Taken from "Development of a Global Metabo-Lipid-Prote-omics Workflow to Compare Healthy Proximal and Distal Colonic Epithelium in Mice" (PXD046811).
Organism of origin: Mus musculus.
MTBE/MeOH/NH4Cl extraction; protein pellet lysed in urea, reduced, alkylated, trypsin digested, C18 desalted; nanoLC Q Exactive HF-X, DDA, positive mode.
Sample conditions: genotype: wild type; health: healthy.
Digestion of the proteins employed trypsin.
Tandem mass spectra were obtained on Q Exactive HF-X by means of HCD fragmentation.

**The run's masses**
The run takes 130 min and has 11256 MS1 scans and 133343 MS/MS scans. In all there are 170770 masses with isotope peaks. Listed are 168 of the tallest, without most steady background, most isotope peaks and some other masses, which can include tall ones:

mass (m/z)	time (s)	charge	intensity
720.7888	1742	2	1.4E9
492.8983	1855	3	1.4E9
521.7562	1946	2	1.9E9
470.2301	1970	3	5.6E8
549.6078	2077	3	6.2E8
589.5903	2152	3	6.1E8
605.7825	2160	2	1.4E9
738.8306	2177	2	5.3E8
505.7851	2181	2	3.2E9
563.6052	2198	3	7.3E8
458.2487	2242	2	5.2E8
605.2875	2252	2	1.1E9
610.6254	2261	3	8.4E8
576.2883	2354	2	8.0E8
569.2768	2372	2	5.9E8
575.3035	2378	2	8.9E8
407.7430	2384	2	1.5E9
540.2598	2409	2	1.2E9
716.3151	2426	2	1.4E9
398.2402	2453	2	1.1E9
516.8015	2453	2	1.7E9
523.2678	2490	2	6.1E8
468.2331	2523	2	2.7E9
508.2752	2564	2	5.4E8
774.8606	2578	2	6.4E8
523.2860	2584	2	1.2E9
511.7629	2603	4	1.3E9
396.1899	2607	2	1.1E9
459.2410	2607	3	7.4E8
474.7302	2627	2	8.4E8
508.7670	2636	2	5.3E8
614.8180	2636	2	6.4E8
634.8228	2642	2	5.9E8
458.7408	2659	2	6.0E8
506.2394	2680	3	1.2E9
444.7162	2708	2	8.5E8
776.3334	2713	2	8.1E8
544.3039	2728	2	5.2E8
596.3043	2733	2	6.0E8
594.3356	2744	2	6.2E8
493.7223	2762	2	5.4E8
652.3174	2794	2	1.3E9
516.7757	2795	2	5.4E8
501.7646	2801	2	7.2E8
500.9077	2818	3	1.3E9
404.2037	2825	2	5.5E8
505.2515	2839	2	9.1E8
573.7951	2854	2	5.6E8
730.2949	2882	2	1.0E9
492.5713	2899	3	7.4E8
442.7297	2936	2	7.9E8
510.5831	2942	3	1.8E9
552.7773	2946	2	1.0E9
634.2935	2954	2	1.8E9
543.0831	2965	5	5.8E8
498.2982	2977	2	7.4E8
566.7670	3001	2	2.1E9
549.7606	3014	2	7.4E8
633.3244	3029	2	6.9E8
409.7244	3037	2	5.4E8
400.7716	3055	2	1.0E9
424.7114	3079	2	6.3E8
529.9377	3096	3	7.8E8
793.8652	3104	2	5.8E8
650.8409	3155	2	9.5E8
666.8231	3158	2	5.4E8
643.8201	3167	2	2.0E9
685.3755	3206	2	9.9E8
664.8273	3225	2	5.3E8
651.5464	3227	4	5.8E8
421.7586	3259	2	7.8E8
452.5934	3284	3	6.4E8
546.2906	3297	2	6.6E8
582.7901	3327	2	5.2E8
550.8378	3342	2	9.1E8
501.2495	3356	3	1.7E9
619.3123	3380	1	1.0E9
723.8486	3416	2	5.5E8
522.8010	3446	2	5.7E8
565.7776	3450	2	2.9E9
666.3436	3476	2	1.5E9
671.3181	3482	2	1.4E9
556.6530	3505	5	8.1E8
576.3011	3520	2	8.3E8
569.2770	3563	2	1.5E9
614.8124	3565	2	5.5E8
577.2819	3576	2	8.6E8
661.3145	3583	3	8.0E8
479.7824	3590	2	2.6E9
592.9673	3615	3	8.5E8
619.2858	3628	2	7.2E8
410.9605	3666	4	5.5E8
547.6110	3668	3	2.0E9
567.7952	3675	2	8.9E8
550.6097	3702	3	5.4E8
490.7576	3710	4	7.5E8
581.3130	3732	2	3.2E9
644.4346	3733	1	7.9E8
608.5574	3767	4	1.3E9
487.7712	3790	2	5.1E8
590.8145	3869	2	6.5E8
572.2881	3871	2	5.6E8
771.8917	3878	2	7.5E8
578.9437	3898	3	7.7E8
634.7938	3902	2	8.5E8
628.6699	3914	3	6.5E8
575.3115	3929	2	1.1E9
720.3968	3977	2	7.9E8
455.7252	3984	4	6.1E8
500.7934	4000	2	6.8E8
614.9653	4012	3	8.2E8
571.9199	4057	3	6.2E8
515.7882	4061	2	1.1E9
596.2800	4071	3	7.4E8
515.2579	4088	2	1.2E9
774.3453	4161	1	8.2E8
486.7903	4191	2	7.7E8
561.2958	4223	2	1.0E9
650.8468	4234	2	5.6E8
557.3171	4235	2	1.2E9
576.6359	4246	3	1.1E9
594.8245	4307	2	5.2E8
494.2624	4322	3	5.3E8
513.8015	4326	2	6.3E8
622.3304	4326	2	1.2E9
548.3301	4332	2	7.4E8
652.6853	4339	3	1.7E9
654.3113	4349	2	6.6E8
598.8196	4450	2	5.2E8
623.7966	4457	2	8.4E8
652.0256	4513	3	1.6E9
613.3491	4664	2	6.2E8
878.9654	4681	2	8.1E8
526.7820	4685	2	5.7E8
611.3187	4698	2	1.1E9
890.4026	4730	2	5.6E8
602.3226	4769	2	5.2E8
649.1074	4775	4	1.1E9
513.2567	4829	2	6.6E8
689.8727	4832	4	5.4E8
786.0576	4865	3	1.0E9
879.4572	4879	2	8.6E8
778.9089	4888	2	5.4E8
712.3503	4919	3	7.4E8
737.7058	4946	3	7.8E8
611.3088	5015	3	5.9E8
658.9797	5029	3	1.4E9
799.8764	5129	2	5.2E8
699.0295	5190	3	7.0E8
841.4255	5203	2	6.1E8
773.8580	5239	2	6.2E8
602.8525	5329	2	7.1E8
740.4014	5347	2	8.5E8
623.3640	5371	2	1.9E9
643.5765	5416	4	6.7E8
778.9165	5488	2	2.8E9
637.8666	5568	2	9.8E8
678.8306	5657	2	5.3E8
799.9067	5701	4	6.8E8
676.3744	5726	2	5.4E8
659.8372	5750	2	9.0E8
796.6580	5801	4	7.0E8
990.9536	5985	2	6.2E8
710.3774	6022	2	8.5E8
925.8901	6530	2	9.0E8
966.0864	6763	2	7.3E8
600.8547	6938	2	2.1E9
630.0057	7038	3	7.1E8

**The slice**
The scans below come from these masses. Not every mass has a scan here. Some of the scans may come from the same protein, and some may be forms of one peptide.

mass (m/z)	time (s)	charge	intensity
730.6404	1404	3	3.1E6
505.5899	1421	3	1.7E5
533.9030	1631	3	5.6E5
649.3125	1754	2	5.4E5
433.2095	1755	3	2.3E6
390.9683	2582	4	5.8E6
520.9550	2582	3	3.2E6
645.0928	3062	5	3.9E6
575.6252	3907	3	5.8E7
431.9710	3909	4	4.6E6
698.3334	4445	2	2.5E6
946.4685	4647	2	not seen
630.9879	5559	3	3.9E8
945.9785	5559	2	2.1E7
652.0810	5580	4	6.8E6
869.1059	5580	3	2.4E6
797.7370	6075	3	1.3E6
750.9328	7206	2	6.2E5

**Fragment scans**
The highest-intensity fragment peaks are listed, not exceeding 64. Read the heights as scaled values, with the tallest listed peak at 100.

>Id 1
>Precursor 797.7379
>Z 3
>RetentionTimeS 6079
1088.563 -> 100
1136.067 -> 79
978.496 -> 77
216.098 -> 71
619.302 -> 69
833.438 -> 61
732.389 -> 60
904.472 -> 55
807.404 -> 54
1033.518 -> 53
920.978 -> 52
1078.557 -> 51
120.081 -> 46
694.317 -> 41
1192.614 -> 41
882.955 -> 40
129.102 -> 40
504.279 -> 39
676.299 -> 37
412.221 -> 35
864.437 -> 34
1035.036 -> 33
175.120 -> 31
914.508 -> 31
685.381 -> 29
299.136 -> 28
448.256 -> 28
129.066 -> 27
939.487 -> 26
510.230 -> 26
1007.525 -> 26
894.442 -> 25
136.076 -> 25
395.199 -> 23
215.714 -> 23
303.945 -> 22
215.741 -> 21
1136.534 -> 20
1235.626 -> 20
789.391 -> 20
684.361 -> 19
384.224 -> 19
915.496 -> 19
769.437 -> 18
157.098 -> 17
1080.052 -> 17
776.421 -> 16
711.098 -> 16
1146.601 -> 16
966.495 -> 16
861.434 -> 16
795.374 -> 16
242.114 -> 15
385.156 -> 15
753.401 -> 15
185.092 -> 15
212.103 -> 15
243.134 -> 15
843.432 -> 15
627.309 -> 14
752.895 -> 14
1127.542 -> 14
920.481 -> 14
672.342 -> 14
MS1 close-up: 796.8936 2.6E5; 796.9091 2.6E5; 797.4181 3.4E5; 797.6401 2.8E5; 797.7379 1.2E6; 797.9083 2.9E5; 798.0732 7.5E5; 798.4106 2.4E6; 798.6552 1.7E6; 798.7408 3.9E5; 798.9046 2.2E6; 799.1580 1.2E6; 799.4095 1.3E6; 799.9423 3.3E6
First choice: TNPSNLPYKETLEATLDSLER 99%
Protein: Methyltransferase like 27 (Mettl27, Q8BGM4)
Assigned peaks:
y1	175.120
y4	504.279
y5	619.302
y6	732.389
y7	833.438
y8	904.472
y9	1033.518
y10	1146.601
y13++	752.895
y15++	882.955
y19++	1088.563
b2	216.098
b6	627.309
y19-NH3++	1080.052
b10-NH3	1127.542
NPS internal	299.136
PSNL internal	412.221
imm. Y	136.076
y13++ iso1	753.401

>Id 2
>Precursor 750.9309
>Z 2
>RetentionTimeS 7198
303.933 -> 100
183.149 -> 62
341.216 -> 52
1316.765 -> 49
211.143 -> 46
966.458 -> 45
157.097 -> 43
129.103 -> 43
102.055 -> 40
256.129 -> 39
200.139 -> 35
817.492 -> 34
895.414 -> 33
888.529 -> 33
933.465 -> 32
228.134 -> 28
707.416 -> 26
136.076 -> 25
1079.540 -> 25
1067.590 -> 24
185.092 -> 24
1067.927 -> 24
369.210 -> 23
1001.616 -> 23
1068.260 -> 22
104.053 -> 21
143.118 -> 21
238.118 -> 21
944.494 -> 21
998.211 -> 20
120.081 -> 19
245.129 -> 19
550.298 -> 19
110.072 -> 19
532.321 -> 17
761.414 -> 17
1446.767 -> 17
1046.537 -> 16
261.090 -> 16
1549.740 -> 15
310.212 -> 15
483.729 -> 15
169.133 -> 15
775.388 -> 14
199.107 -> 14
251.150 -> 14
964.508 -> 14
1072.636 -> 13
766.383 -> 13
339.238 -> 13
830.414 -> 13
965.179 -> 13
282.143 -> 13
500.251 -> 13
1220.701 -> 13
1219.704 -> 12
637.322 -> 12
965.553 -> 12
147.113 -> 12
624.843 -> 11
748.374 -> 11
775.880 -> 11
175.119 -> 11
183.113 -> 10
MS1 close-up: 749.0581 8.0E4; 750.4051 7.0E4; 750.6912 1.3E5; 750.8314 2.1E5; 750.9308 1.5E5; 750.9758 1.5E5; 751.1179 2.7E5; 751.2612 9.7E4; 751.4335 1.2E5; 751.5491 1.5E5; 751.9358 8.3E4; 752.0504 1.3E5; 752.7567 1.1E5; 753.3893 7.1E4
First choice: SPPFALATALPFLR 99%
Protein: UBX domain-containing protein 2A (Ubxn2a, Q99KJ0)
Assigned peaks:
y1	175.119
y4	532.321
y7	817.492
y8	888.529
y9	1001.616
y10	1072.636
y11	1219.704
y12	1316.765
y13++	707.416
b2	185.092
b3	282.143
b5	500.251
a2	157.097
imm. F	120.081
y11 iso1	1220.701

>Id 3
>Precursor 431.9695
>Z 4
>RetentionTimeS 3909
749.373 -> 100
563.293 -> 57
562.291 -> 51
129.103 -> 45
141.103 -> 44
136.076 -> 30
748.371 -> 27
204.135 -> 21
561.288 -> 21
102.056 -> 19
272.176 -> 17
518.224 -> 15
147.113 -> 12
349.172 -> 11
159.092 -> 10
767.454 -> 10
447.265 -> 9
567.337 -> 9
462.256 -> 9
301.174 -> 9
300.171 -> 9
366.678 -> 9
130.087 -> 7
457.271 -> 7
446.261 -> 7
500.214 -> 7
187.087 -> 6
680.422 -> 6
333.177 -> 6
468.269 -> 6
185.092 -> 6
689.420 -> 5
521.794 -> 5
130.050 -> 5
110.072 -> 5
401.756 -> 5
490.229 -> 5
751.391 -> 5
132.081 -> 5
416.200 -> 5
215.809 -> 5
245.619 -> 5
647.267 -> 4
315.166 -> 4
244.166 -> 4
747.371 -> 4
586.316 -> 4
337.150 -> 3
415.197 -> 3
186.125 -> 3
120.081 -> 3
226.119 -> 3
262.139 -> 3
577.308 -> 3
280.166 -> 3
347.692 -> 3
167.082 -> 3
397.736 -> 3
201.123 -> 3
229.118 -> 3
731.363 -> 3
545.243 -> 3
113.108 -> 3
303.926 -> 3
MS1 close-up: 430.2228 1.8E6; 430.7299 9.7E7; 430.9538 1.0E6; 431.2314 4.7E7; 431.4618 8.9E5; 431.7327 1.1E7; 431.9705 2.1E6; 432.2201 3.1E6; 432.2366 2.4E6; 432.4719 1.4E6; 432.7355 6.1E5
First choice: EDKYEEEIKVLSDK 99%
Protein: Tropomyosin alpha-1 chain (Tpm1, P58771)
Assigned peaks:
y1	147.113
y2	262.139
y3	349.172
y4	462.256
y6	689.420
y7++	401.756
b3++	187.087
y1-H2O	129.103
y1-NH3	130.087
y8-H2O++	457.271
y9-H2O++	521.794
y10-H2O++	586.316
b4-H2O	518.224
b5-H2O	647.267
a1	102.056
imm. Y	136.076

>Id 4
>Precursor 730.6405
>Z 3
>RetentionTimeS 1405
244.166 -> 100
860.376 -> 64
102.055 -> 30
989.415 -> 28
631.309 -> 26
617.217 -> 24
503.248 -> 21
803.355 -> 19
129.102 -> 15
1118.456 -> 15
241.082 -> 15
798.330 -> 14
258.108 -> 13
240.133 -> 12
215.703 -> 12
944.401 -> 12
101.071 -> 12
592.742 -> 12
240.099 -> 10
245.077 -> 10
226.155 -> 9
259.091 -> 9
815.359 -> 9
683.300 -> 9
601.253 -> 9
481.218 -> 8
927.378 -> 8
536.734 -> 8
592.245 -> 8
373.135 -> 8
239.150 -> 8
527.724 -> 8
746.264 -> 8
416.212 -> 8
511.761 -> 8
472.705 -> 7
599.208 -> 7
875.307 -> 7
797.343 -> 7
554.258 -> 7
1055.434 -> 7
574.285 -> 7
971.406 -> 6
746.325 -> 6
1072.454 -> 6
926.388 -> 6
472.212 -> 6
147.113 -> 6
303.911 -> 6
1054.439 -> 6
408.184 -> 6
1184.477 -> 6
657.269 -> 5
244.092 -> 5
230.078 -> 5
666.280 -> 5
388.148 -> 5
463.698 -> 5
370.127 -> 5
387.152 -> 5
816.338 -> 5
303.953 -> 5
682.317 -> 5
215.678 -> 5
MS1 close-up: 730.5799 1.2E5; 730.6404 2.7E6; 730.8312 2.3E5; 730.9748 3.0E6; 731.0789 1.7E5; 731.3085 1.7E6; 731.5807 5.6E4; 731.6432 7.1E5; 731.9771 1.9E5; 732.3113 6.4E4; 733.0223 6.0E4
First choice: QKANEEDEQEEGGDGASGDPK 99%
Protein: 28 kDa heat- and acid-stable phosphoprotein (Pdap1, Q3UHX2)
Assigned peaks:
y1	147.113
y2	244.166
y4	416.212
y5	503.248
y6	574.285
y7	631.309
y8	746.325
y9	803.355
y10	860.376
y11	989.415
y12	1118.456
b7	815.359
b7++	408.184
b8	944.401
b8++	472.705
b9	1072.454
b9++	536.734
b10++	601.253
y1-H2O	129.102
y2-H2O	226.155
y11-H2O	971.406
b2-H2O	239.150
b2-NH3	240.133
b5-NH3	554.258
b6-H2O	682.317
b6-NH3	683.300
b7-H2O	797.343
b7-NH3	798.330
b8-H2O	926.388
b8-NH3	927.378
b8-H2O++	463.698
b9-H2O	1054.439
b9-NH3	1055.434
b9-H2O++	527.724
b10-NH3	1184.477
b10-H2O++	592.245
b10-NH3++	592.742
b11-NH3++	657.269
a1	101.071
GGD internal	230.078
EQ-H2O internal	240.099
EE-H2O internal	241.082
NE internal	244.092
ED internal	245.077
EQ internal	258.108
EE internal	259.091
NEE internal	373.135
EQE internal	387.152
imm. E	102.055

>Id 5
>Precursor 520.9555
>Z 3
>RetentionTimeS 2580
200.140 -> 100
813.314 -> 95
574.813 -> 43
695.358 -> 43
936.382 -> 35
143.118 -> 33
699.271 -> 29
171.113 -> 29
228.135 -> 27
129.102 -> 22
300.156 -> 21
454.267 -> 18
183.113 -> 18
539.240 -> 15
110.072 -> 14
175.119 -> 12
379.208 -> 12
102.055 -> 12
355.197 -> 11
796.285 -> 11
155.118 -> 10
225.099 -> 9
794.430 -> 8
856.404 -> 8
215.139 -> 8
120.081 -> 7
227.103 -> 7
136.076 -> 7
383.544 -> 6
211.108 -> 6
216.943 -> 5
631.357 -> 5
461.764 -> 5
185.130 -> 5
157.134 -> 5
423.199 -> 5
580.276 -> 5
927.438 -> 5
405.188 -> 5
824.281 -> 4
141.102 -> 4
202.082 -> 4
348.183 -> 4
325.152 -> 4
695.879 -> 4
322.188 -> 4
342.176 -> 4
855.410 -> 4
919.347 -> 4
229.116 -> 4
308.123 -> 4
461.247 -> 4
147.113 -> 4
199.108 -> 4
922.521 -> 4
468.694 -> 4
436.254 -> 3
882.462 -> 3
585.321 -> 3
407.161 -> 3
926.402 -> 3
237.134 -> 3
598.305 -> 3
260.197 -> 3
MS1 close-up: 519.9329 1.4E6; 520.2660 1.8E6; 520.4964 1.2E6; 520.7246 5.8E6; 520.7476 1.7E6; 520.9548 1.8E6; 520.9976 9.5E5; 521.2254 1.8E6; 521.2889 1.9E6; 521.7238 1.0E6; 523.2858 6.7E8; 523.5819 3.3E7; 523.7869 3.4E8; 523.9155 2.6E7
First choice: AVEIPEKVPHSQAR 99%
Protein: sn-1-specific diacylglycerol lipase ABHD11 (Abhd11, Q8K4F5)
Assigned peaks:
y1	175.119
y4	461.247
y5	598.305
y6	695.358
y6++	348.183
y7	794.430
y8	922.521
y8++	461.764
y10++	574.813
y11++	631.357
y12++	695.879
b2	171.113
b3	300.156
b11-H2O++	585.321
a2	143.118
PEK internal	355.197
PEKV internal	454.267
imm. E	102.055
imm. H	110.072
Probably mixed in: NLNC[+57.0215]C[+57.0215]GFR, charge 2, m/z 520.72; its peaks: b2 228.135, y2 322.188, b3 342.176, y3 379.208, y4 539.240, y5 699.271, y6 813.314, y7 926.402

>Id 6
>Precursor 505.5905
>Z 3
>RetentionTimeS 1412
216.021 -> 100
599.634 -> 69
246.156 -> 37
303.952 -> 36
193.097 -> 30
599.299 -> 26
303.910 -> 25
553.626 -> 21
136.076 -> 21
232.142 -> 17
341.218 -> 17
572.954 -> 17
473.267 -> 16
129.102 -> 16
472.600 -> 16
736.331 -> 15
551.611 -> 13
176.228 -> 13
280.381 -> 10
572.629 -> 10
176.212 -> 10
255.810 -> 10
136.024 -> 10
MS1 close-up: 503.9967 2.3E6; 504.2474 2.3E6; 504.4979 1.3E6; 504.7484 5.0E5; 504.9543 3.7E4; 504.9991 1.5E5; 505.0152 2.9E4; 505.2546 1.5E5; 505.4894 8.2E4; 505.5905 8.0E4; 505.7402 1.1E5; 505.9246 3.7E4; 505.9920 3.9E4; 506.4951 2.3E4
First choice: no peptide assigned

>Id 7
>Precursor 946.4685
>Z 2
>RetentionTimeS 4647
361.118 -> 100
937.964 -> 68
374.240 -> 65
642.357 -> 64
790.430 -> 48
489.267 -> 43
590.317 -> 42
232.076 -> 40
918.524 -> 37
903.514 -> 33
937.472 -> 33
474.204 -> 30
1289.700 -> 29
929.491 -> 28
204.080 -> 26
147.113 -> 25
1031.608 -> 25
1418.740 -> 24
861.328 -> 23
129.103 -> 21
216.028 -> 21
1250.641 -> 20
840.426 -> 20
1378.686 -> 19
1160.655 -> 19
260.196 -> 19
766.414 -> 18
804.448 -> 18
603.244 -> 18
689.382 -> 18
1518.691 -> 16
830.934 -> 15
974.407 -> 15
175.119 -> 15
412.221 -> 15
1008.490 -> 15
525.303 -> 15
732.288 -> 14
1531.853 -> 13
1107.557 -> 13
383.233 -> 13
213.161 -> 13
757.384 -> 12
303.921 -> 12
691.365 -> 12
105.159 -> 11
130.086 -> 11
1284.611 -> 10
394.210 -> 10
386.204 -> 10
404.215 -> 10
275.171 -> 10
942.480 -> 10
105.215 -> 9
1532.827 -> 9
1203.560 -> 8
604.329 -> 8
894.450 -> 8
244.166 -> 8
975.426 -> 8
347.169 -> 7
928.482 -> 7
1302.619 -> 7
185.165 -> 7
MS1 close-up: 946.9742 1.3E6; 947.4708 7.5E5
First choice: C[+57.0215]AELEEELKTVTN[+0.9840]NLK 98%
Protein: Tropomyosin alpha-1 chain (Tpm1, P58771)
Assigned peaks:
y1	147.113
y2	260.196
y3	374.240
y4	489.267
y5	590.317
y6	689.382
y7	790.430
y8	918.524
y9	1031.608
y10	1160.655
y11	1289.700
y12	1418.740
y13++	766.414
y14++	830.934
b2	232.076
b3	361.118
b4	474.204
b5	603.244
b6	732.288
b7	861.328
b8	974.407
b10	1203.560
b11	1302.619
b13	1518.691
y1-H2O	129.103
y1-NH3	130.086
b11-H2O	1284.611
a2	204.080
prec-H2O++	937.472
prec-NH3++	937.964

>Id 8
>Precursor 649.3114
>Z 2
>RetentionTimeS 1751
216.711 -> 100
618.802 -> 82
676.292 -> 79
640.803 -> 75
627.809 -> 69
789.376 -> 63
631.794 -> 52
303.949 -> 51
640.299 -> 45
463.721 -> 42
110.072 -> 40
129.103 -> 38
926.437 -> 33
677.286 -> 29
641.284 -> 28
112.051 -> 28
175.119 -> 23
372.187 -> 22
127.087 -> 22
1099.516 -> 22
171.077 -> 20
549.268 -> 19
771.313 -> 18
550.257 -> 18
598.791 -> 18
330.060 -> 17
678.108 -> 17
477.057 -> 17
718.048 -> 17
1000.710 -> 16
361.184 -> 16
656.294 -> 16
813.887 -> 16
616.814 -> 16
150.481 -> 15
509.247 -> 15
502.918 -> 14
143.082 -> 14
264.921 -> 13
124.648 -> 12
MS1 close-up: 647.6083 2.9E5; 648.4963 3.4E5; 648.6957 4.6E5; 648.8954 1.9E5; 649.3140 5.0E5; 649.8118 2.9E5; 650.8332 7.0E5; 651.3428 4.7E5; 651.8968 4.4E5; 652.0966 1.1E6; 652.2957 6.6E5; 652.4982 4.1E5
First choice: EAK[+43.0058]HIAEDADR 85%
Protein: Tropomyosin alpha-1 chain (Tpm1, P58771)
Assigned peaks:
y1	175.119
y3	361.184
y6	676.292
y7	789.376
y8	926.437
y8++	463.721
y9++	549.268
b3	372.187
b4	509.247
prec-NH3++	640.803
imm. H	110.072

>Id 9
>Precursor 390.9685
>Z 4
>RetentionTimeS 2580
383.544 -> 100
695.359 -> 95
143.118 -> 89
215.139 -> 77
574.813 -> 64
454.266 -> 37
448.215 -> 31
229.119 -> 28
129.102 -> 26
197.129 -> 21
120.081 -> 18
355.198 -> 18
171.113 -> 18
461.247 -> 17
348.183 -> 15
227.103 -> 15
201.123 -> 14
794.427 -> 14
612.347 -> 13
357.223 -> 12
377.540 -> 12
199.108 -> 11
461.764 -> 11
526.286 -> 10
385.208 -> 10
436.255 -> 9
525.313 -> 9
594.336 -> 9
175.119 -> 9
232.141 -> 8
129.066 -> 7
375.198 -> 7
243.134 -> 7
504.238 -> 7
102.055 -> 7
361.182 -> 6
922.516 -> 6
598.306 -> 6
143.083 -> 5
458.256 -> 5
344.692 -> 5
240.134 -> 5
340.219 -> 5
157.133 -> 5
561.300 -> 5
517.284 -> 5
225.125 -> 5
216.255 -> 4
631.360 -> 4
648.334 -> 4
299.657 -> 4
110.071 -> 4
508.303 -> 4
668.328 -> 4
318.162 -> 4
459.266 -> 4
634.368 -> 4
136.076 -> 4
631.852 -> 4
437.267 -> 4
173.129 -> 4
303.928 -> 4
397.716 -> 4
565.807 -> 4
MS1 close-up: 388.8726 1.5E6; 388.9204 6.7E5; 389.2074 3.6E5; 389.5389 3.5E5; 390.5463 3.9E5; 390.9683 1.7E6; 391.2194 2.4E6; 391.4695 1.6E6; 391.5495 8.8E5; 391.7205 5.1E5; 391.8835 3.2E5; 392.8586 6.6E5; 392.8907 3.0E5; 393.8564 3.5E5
The same neutral mass as scan 5, at another charge and at about the same time. Recurring here: scan 5's y5, y6, y6++, y7, y8, y8++, y10++ and y11++.
First choice: AVEIPEKVPHSQAR 99%
Protein: sn-1-specific diacylglycerol lipase ABHD11 (Abhd11, Q8K4F5)
Assigned peaks:
y1	175.119
y4	461.247
y5	598.306
y5++	299.657
y6	695.359
y6++	348.183
y7	794.427
y7++	397.716
y8	922.516
y8++	461.764
y9++	526.286
y10++	574.813
y10+++	383.544
y11++	631.360
b2	171.113
y9-H2O++	517.284
y10-H2O++	565.807
a2	143.118
VP internal	197.129
PE-CO internal	199.108
VE-CO internal	201.123
EI-CO internal	215.139
EI-H2O internal	225.125
PE internal	227.103
VE internal	229.119
EI internal	243.134
PEK internal	355.198
PEKV internal	454.266
imm. E	102.055
imm. H	110.071
Probably mixed in: SRLPASLSEGR, charge 3, m/z 391.55; its peaks: y2 232.141, b3 357.223, y3 361.182, y4 448.215, b5 525.313, y5 561.300, b6 612.347, y6 648.334

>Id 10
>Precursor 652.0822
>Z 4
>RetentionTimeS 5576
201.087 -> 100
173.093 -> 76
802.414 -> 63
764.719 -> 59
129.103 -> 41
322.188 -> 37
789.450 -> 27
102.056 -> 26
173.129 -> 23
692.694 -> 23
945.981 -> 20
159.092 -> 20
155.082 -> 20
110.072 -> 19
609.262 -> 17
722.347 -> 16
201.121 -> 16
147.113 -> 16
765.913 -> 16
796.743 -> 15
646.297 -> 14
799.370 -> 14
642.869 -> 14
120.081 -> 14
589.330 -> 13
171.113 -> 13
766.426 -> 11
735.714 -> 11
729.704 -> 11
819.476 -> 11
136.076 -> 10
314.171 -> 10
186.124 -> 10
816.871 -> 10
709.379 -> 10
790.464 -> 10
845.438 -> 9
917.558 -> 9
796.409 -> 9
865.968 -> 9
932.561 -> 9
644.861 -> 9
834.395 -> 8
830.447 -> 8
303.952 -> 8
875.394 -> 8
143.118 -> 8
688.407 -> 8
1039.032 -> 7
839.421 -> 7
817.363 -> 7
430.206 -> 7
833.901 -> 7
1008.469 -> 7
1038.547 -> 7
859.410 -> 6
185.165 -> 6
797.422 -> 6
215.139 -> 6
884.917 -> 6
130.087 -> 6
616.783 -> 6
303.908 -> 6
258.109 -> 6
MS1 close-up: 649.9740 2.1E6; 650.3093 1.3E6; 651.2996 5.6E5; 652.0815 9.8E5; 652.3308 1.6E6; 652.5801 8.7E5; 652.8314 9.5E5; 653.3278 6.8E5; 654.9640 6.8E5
First choice: AELSEGKC[+57.0215]AELEEELKTVTNNLK 99%
Protein: Tropomyosin alpha-1 chain (Tpm1, P58771)
Assigned peaks:
y1	147.113
y5	589.330
y6	688.407
y7	789.450
y8	917.558
y11++	644.861
y12++	709.379
y13++	765.913
y14++	830.447
y15++	865.968
y16++	945.981
y18++	1038.547
y18+++	692.694
y19+++	735.714
y20+++	764.719
y21+++	802.414
y22+++	845.438
b2	201.087
b3	314.171
b8	875.394
y1-H2O	129.103
y1-NH3	130.087
a2	173.093
GK internal	186.124
imm. E	102.056

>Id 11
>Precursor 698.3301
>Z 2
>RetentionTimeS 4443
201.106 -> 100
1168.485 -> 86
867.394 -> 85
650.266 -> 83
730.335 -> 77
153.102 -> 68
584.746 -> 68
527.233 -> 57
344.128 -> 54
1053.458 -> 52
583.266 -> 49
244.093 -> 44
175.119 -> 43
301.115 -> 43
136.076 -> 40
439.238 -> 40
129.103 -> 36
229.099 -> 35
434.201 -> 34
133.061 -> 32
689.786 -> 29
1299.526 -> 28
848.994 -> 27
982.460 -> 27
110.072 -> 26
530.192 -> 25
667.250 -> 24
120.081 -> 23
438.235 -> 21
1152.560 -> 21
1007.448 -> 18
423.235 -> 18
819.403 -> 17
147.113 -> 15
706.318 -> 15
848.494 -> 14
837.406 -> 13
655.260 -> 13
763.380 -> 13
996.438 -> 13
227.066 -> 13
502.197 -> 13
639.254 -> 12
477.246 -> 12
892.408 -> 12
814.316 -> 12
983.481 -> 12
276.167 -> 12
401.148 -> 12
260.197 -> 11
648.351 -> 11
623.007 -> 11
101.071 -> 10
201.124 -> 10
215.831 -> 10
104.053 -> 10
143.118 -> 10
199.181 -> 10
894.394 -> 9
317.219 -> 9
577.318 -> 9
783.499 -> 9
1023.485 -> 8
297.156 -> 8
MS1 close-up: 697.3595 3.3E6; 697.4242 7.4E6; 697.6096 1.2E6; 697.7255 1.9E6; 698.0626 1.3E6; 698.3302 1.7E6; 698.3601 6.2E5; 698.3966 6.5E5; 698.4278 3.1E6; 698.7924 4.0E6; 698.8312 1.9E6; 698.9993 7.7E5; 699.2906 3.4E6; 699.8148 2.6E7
First choice: DQGLYINDGSWK 90%
Protein: Nicotinamide/nicotinic acid mononucleotide adenylyltransferase 3 (Nmnat3, Q99JR6)
Assigned peaks:
y1	147.113
y4	477.246
y6	706.318
y7	819.403
y8	982.460
y10	1152.560
b2	244.093
b3	301.115
y1-H2O	129.103
b2-NH3	227.066
imm. Q	101.071
imm. Y	136.076

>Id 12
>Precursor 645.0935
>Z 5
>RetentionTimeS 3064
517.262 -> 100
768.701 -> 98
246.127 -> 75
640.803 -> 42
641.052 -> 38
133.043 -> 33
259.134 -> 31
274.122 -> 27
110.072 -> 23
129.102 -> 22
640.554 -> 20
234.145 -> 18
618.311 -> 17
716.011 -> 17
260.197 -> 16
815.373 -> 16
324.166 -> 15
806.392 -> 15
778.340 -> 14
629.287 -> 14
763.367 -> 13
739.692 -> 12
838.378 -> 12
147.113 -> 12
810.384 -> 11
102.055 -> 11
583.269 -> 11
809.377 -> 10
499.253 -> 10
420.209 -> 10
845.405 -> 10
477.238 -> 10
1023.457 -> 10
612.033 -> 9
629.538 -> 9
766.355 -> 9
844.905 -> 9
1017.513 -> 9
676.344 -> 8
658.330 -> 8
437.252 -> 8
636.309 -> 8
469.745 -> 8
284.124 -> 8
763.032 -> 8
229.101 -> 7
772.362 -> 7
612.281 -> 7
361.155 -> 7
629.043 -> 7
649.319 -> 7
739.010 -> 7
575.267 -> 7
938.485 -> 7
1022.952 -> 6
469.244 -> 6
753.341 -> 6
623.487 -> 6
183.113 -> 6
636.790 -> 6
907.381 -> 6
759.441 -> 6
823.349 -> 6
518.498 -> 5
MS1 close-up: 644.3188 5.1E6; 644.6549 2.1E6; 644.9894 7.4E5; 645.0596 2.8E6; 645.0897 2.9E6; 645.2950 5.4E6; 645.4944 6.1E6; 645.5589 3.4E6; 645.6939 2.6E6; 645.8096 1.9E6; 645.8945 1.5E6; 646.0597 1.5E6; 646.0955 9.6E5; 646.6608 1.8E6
First choice: VSHITFAHEVGHNFGSPHDSGTEC[+57.0215]TPGESK 90%
Protein: Disintegrin and metalloproteinase domain-containing protein 10 (Adam10, O35598)
Assigned peaks:
y1	147.113
y2	234.145
y4	420.209
y5	517.262
y5++	259.134
y6	618.311
y7	778.340
y8	907.381
y16++	823.349
b3	324.166
b4	437.252
b12++	658.330
b13+++	477.238
b22+++	772.362
b23+++	815.373
y1-H2O	129.102
y5-H2O	499.253
PGE internal	284.124
imm. E	102.055
imm. H	110.072
imm. C(cam)	133.043

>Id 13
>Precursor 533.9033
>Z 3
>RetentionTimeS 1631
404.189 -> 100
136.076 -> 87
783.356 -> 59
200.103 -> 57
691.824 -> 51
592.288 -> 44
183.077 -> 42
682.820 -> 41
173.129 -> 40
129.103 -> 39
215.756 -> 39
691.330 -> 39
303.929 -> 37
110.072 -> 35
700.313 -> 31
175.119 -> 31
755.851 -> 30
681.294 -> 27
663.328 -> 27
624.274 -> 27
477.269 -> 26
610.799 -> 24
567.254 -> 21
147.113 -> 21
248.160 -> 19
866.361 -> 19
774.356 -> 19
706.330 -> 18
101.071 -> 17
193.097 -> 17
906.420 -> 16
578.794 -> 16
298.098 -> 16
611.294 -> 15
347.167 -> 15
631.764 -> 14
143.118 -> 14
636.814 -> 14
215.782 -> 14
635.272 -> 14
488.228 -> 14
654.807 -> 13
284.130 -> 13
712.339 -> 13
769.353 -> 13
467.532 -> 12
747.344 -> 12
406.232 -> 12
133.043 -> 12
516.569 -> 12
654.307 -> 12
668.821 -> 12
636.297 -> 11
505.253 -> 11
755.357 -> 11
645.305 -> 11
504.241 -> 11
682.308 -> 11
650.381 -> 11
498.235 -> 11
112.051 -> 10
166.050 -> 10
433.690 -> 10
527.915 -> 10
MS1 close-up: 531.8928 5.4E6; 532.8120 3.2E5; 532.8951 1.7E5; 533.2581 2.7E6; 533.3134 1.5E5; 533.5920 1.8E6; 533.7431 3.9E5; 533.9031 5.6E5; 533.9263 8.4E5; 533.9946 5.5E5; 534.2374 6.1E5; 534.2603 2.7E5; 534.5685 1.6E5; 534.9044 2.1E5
First choice: SLHC[+57.0215]HVC[+57.0215]NSC[+57.0215]VAR 99%
Protein: Palmitoyltransferase ZDHHC13 (Zdhhc13, Q9CWU2)
Assigned peaks:
y1	175.119
y4	505.253
y5	592.288
y6	706.330
y7	866.361
y10++	631.764
b5	635.272
y4-NH3	488.228
a2	173.129
imm. H	110.072
imm. C(cam)	133.043

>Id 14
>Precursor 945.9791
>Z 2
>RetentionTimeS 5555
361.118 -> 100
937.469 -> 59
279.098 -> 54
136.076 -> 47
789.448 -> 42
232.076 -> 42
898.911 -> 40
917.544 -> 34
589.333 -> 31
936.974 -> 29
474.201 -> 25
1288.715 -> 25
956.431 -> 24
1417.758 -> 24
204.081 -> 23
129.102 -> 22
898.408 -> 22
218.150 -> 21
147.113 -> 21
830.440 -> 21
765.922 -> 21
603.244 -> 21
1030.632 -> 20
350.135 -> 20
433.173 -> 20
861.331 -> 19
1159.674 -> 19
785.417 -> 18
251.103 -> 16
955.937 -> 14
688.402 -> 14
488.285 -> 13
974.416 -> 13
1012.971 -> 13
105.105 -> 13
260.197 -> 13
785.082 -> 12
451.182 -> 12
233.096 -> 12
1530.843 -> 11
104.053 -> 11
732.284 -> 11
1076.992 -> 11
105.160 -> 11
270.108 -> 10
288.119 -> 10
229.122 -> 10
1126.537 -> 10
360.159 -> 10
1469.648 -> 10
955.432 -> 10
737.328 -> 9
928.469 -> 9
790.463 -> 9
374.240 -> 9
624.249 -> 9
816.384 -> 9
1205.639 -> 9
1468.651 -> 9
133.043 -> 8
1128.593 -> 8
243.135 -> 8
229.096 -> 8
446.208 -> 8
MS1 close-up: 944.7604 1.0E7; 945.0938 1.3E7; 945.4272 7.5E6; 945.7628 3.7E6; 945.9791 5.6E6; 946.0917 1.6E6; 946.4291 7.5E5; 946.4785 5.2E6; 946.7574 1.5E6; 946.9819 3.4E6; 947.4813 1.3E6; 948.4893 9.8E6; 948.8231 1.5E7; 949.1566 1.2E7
Against scan 7, the neutral mass is about 0.98 Da lighter. Shared peaks include that scan's b4, b5, b6, b7, b8, y1, y2 and y3. Shifted by that mass: scan 7's y4 to 488.285, y5 to 589.333, y6 to 688.402, y7 to 789.448, y8 to 917.544.
First choice: C[+57.0215]AELEEELKTVTNNLK 99%
Protein: Tropomyosin alpha-1 chain (Tpm1, P58771)
Assigned peaks:
y1	147.113
y2	260.197
y3	374.240
y4	488.285
y5	589.333
y6	688.402
y7	789.448
y8	917.544
y9	1030.632
y10	1159.674
y11	1288.715
y12	1417.758
y13	1530.843
y13++	765.922
y14++	830.440
b2	232.076
b3	361.118
b4	474.201
b5	603.244
b6	732.284
b7	861.331
b8	974.416
b14++	816.384
y1-H2O	129.102
a1	133.043
a2	204.081
a4	446.208
prec-H2O++	936.974
prec-NH3++	937.469
EL internal	243.135

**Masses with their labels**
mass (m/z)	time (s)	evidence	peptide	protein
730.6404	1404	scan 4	QKANEEDEQEEGGDGASGDPK	Pdap1
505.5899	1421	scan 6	unknown	-
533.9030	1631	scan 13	SLHC[+57.0215]HVC[+57.0215]NSC[+57.0215]VAR	Zdhhc13
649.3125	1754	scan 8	EAK[+43.0058]HIAEDADR	Tpm1
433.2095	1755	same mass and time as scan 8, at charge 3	EAK[+43.0058]HIAEDADR	Tpm1
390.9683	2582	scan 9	AVEIPEKVPHSQAR	Abhd11
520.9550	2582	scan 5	AVEIPEKVPHSQAR	Abhd11
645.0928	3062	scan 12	VSHITFAHEVGHNFGSPHDSGTEC[+57.0215]TPGESK	Adam10
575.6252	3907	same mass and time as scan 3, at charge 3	EDKYEEEIKVLSDK	Tpm1
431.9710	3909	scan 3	EDKYEEEIKVLSDK	Tpm1
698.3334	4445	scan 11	DQGLYINDGSWK	Nmnat3
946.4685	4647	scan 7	C[+57.0215]AELEEELKTVTN[+0.9840]NLK	Tpm1
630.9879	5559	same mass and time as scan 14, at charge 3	C[+57.0215]AELEEELKTVTNNLK	Tpm1
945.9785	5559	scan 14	C[+57.0215]AELEEELKTVTNNLK	Tpm1
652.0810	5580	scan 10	AELSEGKC[+57.0215]AELEEELKTVTNNLK	Tpm1
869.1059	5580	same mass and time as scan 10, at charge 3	AELSEGKC[+57.0215]AELEEELKTVTNNLK	Tpm1
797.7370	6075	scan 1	TNPSNLPYKETLEATLDSLER	Mettl27
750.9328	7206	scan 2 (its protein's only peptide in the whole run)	SPPFALATALPFLR	Ubxn2a (rests on one peptide)

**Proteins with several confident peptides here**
- Scans 3, 7, 8, 10 and 14: 4 peptides of Tropomyosin alpha-1 chain (Tpm1, P58771). These scans cover residues 150-160, 183-205 and 218-231 of its 284 residues.